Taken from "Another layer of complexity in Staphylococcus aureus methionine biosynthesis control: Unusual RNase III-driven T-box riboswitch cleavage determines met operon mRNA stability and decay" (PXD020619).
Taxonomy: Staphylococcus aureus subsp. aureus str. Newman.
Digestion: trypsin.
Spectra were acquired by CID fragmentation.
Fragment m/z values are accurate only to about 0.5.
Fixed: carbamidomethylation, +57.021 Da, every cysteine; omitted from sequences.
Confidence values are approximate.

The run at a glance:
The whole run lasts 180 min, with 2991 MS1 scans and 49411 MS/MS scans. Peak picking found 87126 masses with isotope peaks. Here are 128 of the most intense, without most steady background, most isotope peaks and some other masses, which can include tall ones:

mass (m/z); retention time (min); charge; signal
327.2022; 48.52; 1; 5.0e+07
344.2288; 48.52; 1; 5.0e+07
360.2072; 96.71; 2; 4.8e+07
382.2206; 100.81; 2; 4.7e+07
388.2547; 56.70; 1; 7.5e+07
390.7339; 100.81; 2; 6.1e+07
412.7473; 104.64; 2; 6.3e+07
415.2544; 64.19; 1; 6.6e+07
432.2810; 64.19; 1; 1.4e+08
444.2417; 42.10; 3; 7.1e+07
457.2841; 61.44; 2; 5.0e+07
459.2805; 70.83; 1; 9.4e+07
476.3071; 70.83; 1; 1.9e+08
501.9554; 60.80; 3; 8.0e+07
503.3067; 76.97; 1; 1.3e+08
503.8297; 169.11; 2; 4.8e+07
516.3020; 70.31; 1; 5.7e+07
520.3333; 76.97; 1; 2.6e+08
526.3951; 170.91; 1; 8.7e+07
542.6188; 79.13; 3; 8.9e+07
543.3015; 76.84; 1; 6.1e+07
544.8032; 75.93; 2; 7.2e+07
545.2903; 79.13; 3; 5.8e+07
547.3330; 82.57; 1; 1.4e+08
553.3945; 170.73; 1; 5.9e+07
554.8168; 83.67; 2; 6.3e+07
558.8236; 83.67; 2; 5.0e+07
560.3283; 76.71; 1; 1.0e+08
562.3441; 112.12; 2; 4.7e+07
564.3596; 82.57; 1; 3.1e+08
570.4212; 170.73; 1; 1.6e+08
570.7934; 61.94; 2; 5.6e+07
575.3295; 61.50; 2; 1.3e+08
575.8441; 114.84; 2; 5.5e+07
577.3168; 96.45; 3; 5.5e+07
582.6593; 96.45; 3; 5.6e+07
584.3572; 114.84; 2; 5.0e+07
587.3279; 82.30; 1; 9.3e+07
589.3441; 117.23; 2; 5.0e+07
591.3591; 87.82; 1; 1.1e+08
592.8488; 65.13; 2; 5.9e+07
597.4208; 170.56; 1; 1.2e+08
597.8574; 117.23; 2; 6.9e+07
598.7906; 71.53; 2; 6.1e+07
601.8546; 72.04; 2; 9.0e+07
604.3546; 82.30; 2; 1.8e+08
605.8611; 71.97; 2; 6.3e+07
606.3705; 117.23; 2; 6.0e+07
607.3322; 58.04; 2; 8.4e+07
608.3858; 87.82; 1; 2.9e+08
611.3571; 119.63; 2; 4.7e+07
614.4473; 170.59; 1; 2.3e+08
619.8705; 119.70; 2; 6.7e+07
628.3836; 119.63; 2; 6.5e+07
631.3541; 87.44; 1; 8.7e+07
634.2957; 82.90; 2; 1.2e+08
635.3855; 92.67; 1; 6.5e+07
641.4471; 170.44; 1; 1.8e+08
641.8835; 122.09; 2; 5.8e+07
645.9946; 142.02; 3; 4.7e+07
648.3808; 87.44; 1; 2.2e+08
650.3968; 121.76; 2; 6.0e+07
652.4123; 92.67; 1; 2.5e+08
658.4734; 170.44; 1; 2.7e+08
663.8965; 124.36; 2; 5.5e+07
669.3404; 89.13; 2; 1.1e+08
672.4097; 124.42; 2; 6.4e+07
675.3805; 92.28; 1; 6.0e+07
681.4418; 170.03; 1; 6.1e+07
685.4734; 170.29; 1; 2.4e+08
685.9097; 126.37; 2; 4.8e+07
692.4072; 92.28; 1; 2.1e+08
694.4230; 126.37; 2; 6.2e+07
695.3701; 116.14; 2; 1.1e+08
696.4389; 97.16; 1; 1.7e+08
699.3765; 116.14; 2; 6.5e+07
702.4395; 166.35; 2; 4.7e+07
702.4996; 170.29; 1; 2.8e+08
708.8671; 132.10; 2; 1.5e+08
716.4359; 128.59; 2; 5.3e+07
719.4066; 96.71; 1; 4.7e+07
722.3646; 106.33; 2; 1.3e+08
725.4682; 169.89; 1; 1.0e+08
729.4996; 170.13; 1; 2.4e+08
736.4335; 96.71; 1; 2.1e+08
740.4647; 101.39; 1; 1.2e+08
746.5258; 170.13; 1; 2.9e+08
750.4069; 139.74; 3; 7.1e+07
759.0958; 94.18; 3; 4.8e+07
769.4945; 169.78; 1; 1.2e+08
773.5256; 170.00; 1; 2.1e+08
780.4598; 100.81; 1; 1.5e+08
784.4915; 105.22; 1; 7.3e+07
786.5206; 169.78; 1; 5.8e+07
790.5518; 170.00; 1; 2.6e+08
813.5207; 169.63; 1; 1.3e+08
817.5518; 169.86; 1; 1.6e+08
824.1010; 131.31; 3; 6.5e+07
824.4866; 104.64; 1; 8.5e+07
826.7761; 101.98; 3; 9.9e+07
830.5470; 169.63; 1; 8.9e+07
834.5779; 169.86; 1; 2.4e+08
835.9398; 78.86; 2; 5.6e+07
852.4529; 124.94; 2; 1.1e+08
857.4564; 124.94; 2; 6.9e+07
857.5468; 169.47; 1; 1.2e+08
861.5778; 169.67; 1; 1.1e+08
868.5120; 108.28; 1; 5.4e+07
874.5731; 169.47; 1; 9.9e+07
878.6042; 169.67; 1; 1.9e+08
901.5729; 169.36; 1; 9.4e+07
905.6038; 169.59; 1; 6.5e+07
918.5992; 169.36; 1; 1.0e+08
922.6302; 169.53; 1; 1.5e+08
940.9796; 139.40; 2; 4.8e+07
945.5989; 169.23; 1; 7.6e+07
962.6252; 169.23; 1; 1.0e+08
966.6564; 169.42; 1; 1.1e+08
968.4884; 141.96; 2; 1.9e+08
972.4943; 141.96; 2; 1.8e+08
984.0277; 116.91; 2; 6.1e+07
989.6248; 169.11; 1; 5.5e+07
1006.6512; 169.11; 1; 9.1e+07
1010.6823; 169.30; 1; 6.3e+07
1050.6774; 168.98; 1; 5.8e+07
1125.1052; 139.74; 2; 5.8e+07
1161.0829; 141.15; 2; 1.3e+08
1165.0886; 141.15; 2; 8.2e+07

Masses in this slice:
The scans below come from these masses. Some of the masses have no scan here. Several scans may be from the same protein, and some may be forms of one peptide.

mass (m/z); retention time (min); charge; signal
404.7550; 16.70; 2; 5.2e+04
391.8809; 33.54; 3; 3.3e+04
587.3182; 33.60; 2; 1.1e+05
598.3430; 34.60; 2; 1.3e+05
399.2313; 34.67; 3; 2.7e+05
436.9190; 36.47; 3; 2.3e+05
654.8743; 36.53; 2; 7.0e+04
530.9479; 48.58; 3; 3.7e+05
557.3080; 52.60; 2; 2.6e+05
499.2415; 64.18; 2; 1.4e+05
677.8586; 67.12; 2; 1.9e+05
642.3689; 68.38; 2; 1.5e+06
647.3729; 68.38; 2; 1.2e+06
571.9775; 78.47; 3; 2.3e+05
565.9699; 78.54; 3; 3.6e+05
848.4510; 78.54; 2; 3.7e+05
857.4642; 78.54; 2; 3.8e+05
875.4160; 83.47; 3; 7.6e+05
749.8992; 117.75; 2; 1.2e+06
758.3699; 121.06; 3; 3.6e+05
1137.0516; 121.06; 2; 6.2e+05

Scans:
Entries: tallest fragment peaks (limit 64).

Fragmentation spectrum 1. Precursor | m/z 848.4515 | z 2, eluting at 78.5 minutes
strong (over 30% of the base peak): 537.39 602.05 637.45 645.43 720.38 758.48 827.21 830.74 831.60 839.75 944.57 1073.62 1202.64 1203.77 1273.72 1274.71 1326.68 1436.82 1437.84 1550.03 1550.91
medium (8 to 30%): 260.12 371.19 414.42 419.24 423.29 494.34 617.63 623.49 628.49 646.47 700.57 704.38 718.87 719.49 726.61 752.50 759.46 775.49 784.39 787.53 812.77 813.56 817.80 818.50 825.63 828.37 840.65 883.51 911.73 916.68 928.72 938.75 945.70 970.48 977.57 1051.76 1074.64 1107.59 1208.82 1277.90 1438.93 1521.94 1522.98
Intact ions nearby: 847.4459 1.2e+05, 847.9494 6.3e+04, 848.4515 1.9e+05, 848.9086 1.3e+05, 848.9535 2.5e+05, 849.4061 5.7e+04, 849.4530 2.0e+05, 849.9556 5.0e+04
Marked peaks:
m/z 1436.82: b12
m/z 839.75: parent-18^2+
m/z 1273.72: b11
m/z 1202.64: b10
m/z 602.05: b10^2+
m/z 1437.84: b12 13C
m/z 1274.71: b11 13C
m/z 637.45: b11^2+
m/z 944.57: b8
m/z 1073.62: b9
m/z 758.48: b6
m/z 1203.77: b10 13C
m/z 645.43: b5
m/z 537.39: b9^2+
m/z 1074.64: b9 13C
m/z 419.24: b3
m/z 1051.76: y9
m/z 494.34: y4
m/z 623.49: y5
m/z 759.46: b6 13C
m/z 423.29: y3
m/z 752.50: y6
m/z 718.87: b12^2+
m/z 628.49: b5-17 or b11-18^2+
m/z 646.47: b5 13C
m/z 945.70: b8 13C
m/z 260.12: y2
m/z 775.49: b13^2+
Shortlist:
- RVYPELSVEEAYIK [99%]
Source protein: Aminopeptidase PepS (pepS, A0A0H3K9D2)

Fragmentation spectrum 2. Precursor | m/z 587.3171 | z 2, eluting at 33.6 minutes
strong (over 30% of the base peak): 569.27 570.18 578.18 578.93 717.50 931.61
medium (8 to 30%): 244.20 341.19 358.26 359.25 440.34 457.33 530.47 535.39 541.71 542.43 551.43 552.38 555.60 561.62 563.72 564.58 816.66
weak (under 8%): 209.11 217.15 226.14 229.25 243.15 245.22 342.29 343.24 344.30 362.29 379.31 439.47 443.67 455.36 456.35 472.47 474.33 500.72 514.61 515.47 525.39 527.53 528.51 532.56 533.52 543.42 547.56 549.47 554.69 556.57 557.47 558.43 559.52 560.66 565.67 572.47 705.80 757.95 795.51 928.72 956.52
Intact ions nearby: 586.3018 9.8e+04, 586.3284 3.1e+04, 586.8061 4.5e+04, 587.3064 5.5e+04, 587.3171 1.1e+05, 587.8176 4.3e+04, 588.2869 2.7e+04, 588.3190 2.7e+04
Marked peaks:
m/z 578.18: parent-18^2+
m/z 717.50: y7
m/z 931.61: y9
m/z 457.33: b4
m/z 816.66: y8
m/z 358.26: b3
m/z 530.47: y10^2+
m/z 341.19: b3-17
m/z 440.34: b4-17
m/z 362.29: y3-17
m/z 226.14: b2-17
m/z 795.51: b8
m/z 474.33: y4-18
m/z 379.31: y3
m/z 549.47: y5
m/z 243.15: b2
Shortlist:
- NKDVPAGIMTK [99%]
Source protein: Acetyl-coenzyme A carboxylase carboxyl transferase subunit beta (accD, A6QHN5)

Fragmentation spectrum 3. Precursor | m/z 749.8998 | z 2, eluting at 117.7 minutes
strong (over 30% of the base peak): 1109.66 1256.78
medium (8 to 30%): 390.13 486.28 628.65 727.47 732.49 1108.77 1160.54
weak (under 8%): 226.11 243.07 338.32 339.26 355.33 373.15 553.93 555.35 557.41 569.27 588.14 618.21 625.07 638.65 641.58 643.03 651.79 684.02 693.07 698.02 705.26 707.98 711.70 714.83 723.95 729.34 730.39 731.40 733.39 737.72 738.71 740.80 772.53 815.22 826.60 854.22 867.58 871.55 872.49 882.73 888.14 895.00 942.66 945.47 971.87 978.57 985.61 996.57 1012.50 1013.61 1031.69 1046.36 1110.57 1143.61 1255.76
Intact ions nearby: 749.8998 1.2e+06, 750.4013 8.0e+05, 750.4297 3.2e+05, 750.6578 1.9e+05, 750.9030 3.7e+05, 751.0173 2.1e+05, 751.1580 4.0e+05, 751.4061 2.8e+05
Marked peaks:
m/z 1109.66: y10
m/z 1256.78: y11
m/z 390.13: b3
m/z 628.65: y6 or y11^2+
m/z 1160.54: b10
m/z 486.28: y4
m/z 727.47: y7
m/z 243.07: b2
m/z 996.57: b9-17
m/z 1013.61: b9
m/z 373.15: b3-17
m/z 772.53: b6
m/z 555.35: y10^2+
m/z 871.55: b7
m/z 1143.61: b10-17
m/z 1012.50: y9
m/z 226.11: b2-17
m/z 339.26: y3
m/z 826.60: y8
m/z 557.41: y5
m/z 942.66: b8
m/z 872.49: b7 13C
m/z 1110.57: y10 13C
m/z 693.07: y12^2+
Shortlist:
- NQFPWVVAAFPSK(+8) [99%]
Source protein: Aminopeptidase PepS (pepS, A0A0H3K9D2)

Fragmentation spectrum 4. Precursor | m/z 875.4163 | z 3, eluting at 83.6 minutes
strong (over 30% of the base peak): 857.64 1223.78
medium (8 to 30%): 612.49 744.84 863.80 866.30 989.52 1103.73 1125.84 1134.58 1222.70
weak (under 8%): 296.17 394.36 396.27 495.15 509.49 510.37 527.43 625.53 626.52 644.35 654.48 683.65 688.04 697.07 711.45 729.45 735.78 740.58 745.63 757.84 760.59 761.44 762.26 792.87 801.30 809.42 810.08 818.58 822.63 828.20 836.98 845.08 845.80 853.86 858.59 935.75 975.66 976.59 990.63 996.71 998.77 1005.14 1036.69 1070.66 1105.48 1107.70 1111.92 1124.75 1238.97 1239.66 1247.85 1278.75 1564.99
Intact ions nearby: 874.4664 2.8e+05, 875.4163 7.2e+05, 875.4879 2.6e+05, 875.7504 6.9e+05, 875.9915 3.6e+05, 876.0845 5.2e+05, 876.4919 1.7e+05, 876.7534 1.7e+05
Marked peaks:
m/z 989.52: y8
m/z 1103.73: y9
m/z 1125.84: b20-18^2+ or y19-17^2+
m/z 818.58: b15^2+
m/z 935.75: b9
m/z 697.07: b13^2+
m/z 527.43: b6-17
m/z 761.44: b14^2+
m/z 729.45: y6
m/z 711.45: y6-18
m/z 1239.66: b22^2+
m/z 845.80: y14^2+
m/z 822.63: b8
m/z 1070.66: b19^2+
m/z 990.63: y8 13C
m/z 1278.75: b12
m/z 1036.69: b10
Shortlist:
- TGKAEGDYITLENENPYDEQPLK [99%]
Source protein: NH(3)-dependent NAD(+) synthetase (nadE, A0A380EL27)

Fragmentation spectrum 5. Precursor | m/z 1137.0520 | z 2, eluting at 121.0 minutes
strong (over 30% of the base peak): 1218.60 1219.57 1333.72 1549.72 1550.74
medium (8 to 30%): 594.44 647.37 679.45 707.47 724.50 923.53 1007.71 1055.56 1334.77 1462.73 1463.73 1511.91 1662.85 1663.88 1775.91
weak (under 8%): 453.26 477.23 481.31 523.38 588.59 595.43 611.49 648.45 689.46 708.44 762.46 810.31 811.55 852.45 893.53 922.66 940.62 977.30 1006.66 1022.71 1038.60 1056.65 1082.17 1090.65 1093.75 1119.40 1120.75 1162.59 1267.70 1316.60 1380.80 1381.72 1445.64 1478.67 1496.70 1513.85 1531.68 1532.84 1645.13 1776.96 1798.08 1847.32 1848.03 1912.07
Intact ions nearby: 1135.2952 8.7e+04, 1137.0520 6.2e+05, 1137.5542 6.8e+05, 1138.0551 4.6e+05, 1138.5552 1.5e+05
Marked peaks:
m/z 1549.72: y14
m/z 1218.60: y11
m/z 1550.74: y14 13C
m/z 1333.72: y12
m/z 1219.57: y11 13C
m/z 1662.85: y15
m/z 1462.73: y13
m/z 1055.56: b11
m/z 724.50: b8
m/z 1334.77: y12 13C
m/z 594.44: b7-17
m/z 707.47: b8-17
m/z 923.53: b10-17
m/z 647.37: y6
m/z 1511.91: b15
m/z 1663.88: y15 13C
m/z 1775.91: y16
m/z 1463.73: y13 13C
m/z 762.46: y7
m/z 893.53: y8
m/z 1056.65: b11 13C
m/z 1776.96: y16 13C
m/z 811.55: b9
m/z 1381.72: b14 13C
m/z 477.23: y4
m/z 940.62: b10
m/z 611.49: b7
m/z 1380.80: b14
m/z 1006.66: y9
m/z 1531.68: y14-18
m/z 1532.84: y14-18 13C
m/z 1445.64: y13-17
m/z 1038.60: b11-17
m/z 1267.70: b13
m/z 1912.07: b19
m/z 708.44: b8-17 13C
m/z 922.66: b10-18
m/z 595.43: b7-17 13C
m/z 648.45: y6 13C
m/z 1316.60: y12-17
m/z 481.31: b6-17
Shortlist:
- GAANLALISEDPDLMDGIDSQK [99%]
Source protein: Aminopeptidase PepS (pepS, A0A0H3K9D2)

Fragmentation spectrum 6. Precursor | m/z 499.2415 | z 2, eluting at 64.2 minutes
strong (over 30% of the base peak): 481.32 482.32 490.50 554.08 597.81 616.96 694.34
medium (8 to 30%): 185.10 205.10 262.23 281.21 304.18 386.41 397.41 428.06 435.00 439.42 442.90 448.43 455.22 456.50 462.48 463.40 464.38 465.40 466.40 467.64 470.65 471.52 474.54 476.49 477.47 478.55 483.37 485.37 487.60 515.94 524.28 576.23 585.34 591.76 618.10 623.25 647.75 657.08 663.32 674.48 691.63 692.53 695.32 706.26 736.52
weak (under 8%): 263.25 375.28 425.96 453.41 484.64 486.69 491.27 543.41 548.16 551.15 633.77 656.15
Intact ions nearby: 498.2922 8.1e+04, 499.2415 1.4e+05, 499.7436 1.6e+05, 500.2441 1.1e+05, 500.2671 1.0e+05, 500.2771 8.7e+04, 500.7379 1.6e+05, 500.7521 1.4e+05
Marked peaks:
m/z 490.50: parent-18^2+
m/z 694.34: y6
m/z 623.25: y5
m/z 524.28: y4
m/z 205.10: b2
m/z 397.41: y7^2+
m/z 262.23: y2
m/z 695.32: y6 13C
m/z 304.18: b3
m/z 375.28: b4
m/z 425.96: y8^2+
Shortlist:
- FGVAVM(ox)DSR [99%]
Source protein: Acetyl-coenzyme A carboxylase carboxyl transferase subunit beta (accD, A6QHN5)

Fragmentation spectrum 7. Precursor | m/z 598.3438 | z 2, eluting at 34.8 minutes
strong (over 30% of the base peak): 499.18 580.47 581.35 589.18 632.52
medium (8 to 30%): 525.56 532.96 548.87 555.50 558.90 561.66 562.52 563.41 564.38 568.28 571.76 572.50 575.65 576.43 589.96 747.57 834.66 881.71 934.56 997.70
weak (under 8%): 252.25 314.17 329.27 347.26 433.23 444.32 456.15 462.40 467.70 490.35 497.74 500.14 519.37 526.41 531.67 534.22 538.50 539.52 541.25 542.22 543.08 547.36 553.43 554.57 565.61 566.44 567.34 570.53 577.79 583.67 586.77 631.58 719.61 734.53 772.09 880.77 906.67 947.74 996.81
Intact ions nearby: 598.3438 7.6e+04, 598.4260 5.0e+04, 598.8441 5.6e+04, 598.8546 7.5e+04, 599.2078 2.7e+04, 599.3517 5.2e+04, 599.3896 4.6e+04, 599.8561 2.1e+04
Marked peaks:
m/z 589.18: parent-18^2+
m/z 499.18: y8^2+
m/z 632.52: y5
m/z 997.70: y8
m/z 548.87: y9^2+
m/z 834.66: y7
m/z 564.38: b5
m/z 747.57: y6
Shortlist:
- VVYSDPTLK(+8)R(+10) [99%]
Source protein: Aminopeptidase PepS (pepS, A0A0H3K9D2)

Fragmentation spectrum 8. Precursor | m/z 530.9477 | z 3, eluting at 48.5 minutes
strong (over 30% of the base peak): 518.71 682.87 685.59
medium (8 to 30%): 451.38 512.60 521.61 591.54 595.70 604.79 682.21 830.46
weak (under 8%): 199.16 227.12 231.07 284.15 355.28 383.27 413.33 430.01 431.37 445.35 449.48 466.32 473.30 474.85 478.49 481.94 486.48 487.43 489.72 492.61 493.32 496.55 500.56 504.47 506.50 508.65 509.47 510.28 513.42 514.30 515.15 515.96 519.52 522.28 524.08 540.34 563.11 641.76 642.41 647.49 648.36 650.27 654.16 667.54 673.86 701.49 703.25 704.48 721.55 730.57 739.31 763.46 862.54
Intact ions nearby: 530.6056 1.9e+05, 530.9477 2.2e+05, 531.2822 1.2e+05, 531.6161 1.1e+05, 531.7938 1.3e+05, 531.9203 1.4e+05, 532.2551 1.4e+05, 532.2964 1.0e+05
Marked peaks:
m/z 682.87: y13^2+
m/z 604.79: y11^2+
m/z 512.60: b5
m/z 595.70: y11-18^2+
m/z 199.16: a2
m/z 227.12: b2
m/z 704.48: y6
m/z 383.27: b4
m/z 284.15: b3
Shortlist:
- IIGVETGGCPHTAIR(+10) [99%]
Source protein: Urease accessory protein UreG (ureG, A6QJD3)

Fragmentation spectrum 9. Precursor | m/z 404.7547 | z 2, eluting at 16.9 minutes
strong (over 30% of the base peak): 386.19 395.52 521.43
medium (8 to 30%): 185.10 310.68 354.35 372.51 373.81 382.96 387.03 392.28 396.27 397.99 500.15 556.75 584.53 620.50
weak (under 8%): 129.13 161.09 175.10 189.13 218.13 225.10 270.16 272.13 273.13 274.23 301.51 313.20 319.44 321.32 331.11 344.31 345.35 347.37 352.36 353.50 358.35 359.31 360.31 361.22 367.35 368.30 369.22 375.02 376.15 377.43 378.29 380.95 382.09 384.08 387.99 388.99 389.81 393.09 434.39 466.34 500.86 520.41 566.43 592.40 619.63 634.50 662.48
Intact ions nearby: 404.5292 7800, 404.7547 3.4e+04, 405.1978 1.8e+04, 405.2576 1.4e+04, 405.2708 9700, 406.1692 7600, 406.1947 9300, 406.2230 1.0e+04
Marked peaks:
m/z 395.52: parent-18^2+
m/z 521.43: y4
m/z 310.68: y5^2+
m/z 620.50: y5
m/z 354.35: y6^2+
m/z 185.10: y1
m/z 270.16: b3-18
m/z 189.13: b2
m/z 434.39: y3
m/z 321.32: y2
m/z 161.09: a2
Shortlist:
- TSVSLK(+8)R(+10) [99%]
Source protein: Acetyl-coenzyme A carboxylase carboxyl transferase subunit beta (accD, A6QHN5)

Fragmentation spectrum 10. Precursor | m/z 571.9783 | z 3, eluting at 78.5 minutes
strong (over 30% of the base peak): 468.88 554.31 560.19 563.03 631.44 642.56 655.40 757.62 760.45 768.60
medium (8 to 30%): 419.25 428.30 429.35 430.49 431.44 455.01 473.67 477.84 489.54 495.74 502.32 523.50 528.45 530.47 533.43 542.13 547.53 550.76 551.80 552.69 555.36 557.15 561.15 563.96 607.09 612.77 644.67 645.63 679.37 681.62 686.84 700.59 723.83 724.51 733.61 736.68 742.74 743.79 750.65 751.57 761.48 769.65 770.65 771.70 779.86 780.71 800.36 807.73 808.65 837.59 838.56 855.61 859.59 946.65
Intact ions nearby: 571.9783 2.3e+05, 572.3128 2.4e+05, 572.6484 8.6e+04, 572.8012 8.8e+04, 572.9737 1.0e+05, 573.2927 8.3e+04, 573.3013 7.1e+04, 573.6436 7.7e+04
Marked peaks:
m/z 760.45: y6
m/z 468.88: b8-18^2+
m/z 768.60: b6
m/z 642.56: b11^2+
m/z 655.40: b5
m/z 631.44: y5
m/z 780.71: b13^2+
m/z 855.61: b7
m/z 761.48: y6 13C
m/z 530.47: y9^2+
m/z 430.49: y7^2+
m/z 428.30: b7^2+
m/z 946.65: y8
m/z 502.32: y4
m/z 607.09: b10^2+
m/z 477.84: b8^2+
m/z 859.59: y7
m/z 769.65: b6 13C
Shortlist:
- R(+10)VYPELSVEEAYIK(+8) [99%]
Source protein: Aminopeptidase PepS (pepS, A0A0H3K9D2)

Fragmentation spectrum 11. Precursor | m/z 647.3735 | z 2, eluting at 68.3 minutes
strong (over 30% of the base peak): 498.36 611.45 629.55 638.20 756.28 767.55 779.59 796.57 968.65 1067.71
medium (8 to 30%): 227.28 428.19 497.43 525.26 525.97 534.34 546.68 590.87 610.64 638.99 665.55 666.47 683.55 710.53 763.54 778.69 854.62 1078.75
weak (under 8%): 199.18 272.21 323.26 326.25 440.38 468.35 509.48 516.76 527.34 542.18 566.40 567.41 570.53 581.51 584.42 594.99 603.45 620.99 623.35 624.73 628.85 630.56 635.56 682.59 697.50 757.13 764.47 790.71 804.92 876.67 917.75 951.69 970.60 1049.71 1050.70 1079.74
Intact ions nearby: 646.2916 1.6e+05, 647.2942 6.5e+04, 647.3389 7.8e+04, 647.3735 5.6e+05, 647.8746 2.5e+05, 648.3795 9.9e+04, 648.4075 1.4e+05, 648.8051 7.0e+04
Marked peaks:
m/z 498.36: y4
m/z 611.45: y5
m/z 638.20: parent-18^2+
m/z 968.65: y9
m/z 767.55: y7
m/z 796.57: b8
m/z 779.59: b8-17
m/z 1067.71: y10
m/z 854.62: y8
m/z 534.34: y10^2+
m/z 683.55: b7
m/z 666.47: b7-17
m/z 710.53: y6
m/z 778.69: b8-18
m/z 665.55: b7-18
m/z 590.87: y11^2+
m/z 227.28: b2
m/z 428.19: y8^2+
m/z 1050.70: y10-17
m/z 440.38: b4
m/z 567.41: b6-17
m/z 326.25: b3
m/z 527.34: b5
m/z 509.48: b5-18
m/z 1049.71: y10-18
m/z 272.21: y2
m/z 584.42: b6
m/z 566.40: b6-18
m/z 951.69: y9-17
m/z 876.67: b9-17
Shortlist:
- ILVNSGVLPESR(+10) [99%]
Source protein: Urease accessory protein UreG (ureG, A6QJD3)

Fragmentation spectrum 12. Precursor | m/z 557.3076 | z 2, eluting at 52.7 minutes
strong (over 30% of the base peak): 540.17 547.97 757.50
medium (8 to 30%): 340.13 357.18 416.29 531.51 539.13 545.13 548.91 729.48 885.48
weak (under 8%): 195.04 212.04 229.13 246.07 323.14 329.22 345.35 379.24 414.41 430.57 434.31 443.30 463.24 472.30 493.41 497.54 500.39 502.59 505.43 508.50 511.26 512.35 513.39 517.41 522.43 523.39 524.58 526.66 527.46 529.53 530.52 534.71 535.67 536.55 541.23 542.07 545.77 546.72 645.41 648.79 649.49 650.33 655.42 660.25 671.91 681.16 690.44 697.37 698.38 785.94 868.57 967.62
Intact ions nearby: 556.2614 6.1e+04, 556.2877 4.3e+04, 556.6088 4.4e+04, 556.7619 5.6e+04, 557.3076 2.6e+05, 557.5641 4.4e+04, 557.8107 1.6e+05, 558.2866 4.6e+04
Marked peaks:
m/z 757.50: y7
m/z 547.97: parent-18^2+
m/z 357.18: b3
m/z 885.48: y8
m/z 416.29: y4
m/z 340.13: b3-17
m/z 212.04: b2-17
m/z 698.38: b6
m/z 345.35: y3
m/z 329.22: a3
m/z 967.62: b9
Shortlist:
- NNQPLMAVVK [99%]
Source protein: Alanine racemase 2 (alr2, P63482)

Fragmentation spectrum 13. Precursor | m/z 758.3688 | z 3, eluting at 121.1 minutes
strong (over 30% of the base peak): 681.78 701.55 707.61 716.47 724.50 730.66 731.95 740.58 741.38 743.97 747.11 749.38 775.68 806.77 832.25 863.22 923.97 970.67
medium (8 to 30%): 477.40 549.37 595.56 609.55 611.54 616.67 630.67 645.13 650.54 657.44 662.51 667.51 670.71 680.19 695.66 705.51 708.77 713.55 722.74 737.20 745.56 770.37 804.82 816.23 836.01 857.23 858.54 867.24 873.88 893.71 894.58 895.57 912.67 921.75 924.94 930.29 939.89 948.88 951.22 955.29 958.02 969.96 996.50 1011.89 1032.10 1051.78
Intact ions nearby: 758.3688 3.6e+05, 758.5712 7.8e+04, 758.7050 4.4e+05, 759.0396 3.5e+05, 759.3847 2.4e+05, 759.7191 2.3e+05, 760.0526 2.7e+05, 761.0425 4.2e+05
Marked peaks:
m/z 775.68: y14^2+
m/z 724.50: b8
m/z 832.25: y15^2+
m/z 731.95: y13^2+
m/z 923.97: y17^2+
m/z 667.51: y12^2+
m/z 477.40: y4
Shortlist:
- GAANLALISEDPDLMDGIDSQK [90%]
Source protein: Aminopeptidase PepS (pepS, A0A0H3K9D2)

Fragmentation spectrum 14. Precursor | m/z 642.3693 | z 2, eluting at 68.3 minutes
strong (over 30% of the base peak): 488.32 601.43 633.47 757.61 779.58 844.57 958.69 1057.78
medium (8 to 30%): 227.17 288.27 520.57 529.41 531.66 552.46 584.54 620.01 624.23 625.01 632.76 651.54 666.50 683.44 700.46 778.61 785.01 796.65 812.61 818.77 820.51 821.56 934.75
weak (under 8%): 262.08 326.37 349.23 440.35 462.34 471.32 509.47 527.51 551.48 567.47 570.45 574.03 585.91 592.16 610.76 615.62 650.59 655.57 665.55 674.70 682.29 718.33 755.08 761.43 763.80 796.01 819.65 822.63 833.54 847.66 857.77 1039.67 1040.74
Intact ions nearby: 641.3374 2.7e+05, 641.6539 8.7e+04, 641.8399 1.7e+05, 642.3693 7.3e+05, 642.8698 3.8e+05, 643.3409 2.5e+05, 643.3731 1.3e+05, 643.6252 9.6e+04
Compared with scan 11, this peptide measures about 10.01 Da lighter. Shared peaks include that scan's b2, b3, b4, b5, b6, b7 and b8. Moved by the same mass: that scan's y2 to 262.08, y4 to 488.32, y5 to 601.43, y6 to 700.46, y7 to 757.61.
Marked peaks:
m/z 488.32: y4
m/z 601.43: y5
m/z 958.69: y9
m/z 757.61: y7
m/z 633.47: parent-18^2+
m/z 1057.78: y10
m/z 779.58: b8-17
m/z 844.57: y8
m/z 796.65: b8
m/z 520.57: y10-18^2+
m/z 683.44: b7
m/z 666.50: b7-17
m/z 700.46: y6
m/z 584.54: b6
m/z 778.61: b8-18
m/z 529.41: y10^2+
m/z 227.17: b2
m/z 527.51: b5
m/z 440.35: b4
m/z 1039.67: y10-18
m/z 326.37: b3
m/z 509.47: b5-18
m/z 665.55: b7-18
m/z 567.47: b6-17
m/z 585.91: y11^2+
m/z 655.57: a7
m/z 262.08: y2
Shortlist:
- ILVNSGVLPESR [99%]
Source protein: Urease accessory protein UreG (ureG, A6QJD3)

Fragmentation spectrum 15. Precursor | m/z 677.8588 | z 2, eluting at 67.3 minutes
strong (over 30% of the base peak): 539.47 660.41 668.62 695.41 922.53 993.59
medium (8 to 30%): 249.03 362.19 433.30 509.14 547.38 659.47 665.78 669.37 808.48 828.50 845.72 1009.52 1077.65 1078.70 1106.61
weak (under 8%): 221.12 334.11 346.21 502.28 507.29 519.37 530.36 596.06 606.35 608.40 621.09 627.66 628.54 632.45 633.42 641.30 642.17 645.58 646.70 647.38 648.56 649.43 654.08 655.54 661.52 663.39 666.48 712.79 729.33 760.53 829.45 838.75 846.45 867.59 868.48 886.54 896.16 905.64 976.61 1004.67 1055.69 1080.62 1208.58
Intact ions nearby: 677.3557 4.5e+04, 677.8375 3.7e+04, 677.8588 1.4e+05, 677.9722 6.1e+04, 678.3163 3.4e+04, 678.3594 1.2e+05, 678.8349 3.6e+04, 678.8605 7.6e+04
Marked peaks:
m/z 660.41: b6
m/z 695.41: y6
m/z 668.62: parent-18^2+
m/z 993.59: y9
m/z 922.53: y8
m/z 808.48: y7
m/z 509.14: y4
m/z 547.38: b5
m/z 362.19: b3
m/z 249.03: b2
m/z 433.30: b4
m/z 1106.61: y10
m/z 828.50: b8-18
m/z 1009.52: b9
m/z 608.40: y5
m/z 729.33: b7-18
m/z 221.12: a2
m/z 661.52: b6 13C
m/z 346.21: y3
m/z 976.61: y9-17
m/z 846.45: b8
m/z 1208.58: b11
m/z 530.36: b5-17
m/z 519.37: a5
m/z 1080.62: b10
Shortlist:
- (pyro)-QHIANLSVYAQK [99%]
Source protein: Aminopeptidase PepS (pepS, A0A0H3K9D2)

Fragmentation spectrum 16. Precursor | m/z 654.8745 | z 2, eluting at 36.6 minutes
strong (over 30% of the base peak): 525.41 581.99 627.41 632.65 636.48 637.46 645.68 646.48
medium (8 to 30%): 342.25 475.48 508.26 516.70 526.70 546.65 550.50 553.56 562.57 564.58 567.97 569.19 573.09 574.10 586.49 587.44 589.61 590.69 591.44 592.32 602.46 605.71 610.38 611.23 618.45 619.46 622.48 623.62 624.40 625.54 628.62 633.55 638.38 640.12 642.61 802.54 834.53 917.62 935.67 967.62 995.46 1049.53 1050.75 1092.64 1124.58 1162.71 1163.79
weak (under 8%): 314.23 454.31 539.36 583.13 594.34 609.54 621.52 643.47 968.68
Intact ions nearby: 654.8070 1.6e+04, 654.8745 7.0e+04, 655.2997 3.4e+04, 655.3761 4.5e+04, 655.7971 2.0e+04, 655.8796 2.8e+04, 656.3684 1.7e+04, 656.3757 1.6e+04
Marked peaks:
m/z 645.68: parent-18^2+
m/z 581.99: b10^2+
m/z 525.41: b9^2+
m/z 1162.71: b10
m/z 967.62: y8
m/z 1049.53: b9
m/z 834.53: b7
m/z 562.57: y9^2+
m/z 622.48: y5
m/z 1163.79: b10 13C
m/z 475.48: y4 or y8-18^2+
m/z 917.62: b8-18
m/z 586.49: b5
m/z 935.67: b8
m/z 342.25: b3
m/z 968.68: y8 13C
m/z 314.23: a3
Shortlist:
- GKRPFTFTNLK [99%]
Source protein: Urease accessory protein UreG (ureG, A6QJD3)

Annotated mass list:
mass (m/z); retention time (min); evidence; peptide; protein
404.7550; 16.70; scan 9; TSVSLK(+8)R(+10); accD
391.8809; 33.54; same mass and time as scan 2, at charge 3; NKDVPAGIMTK; accD
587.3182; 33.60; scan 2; NKDVPAGIMTK; accD
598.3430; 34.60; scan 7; VVYSDPTLK(+8)R(+10); pepS
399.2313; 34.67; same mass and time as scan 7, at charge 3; VVYSDPTLK(+8)R(+10); pepS
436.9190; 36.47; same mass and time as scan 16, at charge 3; GKRPFTFTNLK; ureG
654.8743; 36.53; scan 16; GKRPFTFTNLK; ureG
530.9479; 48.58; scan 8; IIGVETGGCPHTAIR(+10); ureG
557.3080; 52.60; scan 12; NNQPLMAVVK; alr2
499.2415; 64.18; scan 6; FGVAVM(ox)DSR; accD
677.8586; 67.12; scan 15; (pyro)-QHIANLSVYAQK; pepS
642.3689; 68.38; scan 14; ILVNSGVLPESR; ureG
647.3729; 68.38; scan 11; ILVNSGVLPESR(+10); ureG
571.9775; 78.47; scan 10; R(+10)VYPELSVEEAYIK(+8); pepS
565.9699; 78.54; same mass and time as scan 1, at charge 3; RVYPELSVEEAYIK; pepS
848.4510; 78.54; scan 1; RVYPELSVEEAYIK; pepS
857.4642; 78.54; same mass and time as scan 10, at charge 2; R(+10)VYPELSVEEAYIK(+8); pepS
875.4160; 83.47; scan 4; TGKAEGDYITLENENPYDEQPLK; nadE
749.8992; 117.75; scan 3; NQFPWVVAAFPSK(+8); pepS
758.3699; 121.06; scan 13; GAANLALISEDPDLMDGIDSQK; pepS
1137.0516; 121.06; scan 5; GAANLALISEDPDLMDGIDSQK; pepS

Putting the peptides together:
- Scans 1, 3, 5, 7, 10, 13 and 15: 5 peptides of Aminopeptidase PepS (pepS, A0A0H3K9D2). These scans cover residues 60-69, 100-121, 143-155, 160-173 and 195-206 of its 418 residues.
- Scans 2, 6 and 9: 3 peptides of Acetyl-coenzyme A carboxylase carboxyl transferase subunit beta (accD, A6QHN5). These scans cover residues 22-32, 123-131 and 183-189 of its 285 residues.
- Scans 8, 11, 14 and 16: 3 peptides of Urease accessory protein UreG (ureG, A6QJD3). These scans cover residues 49-75 and 172-182 of its 204 residues.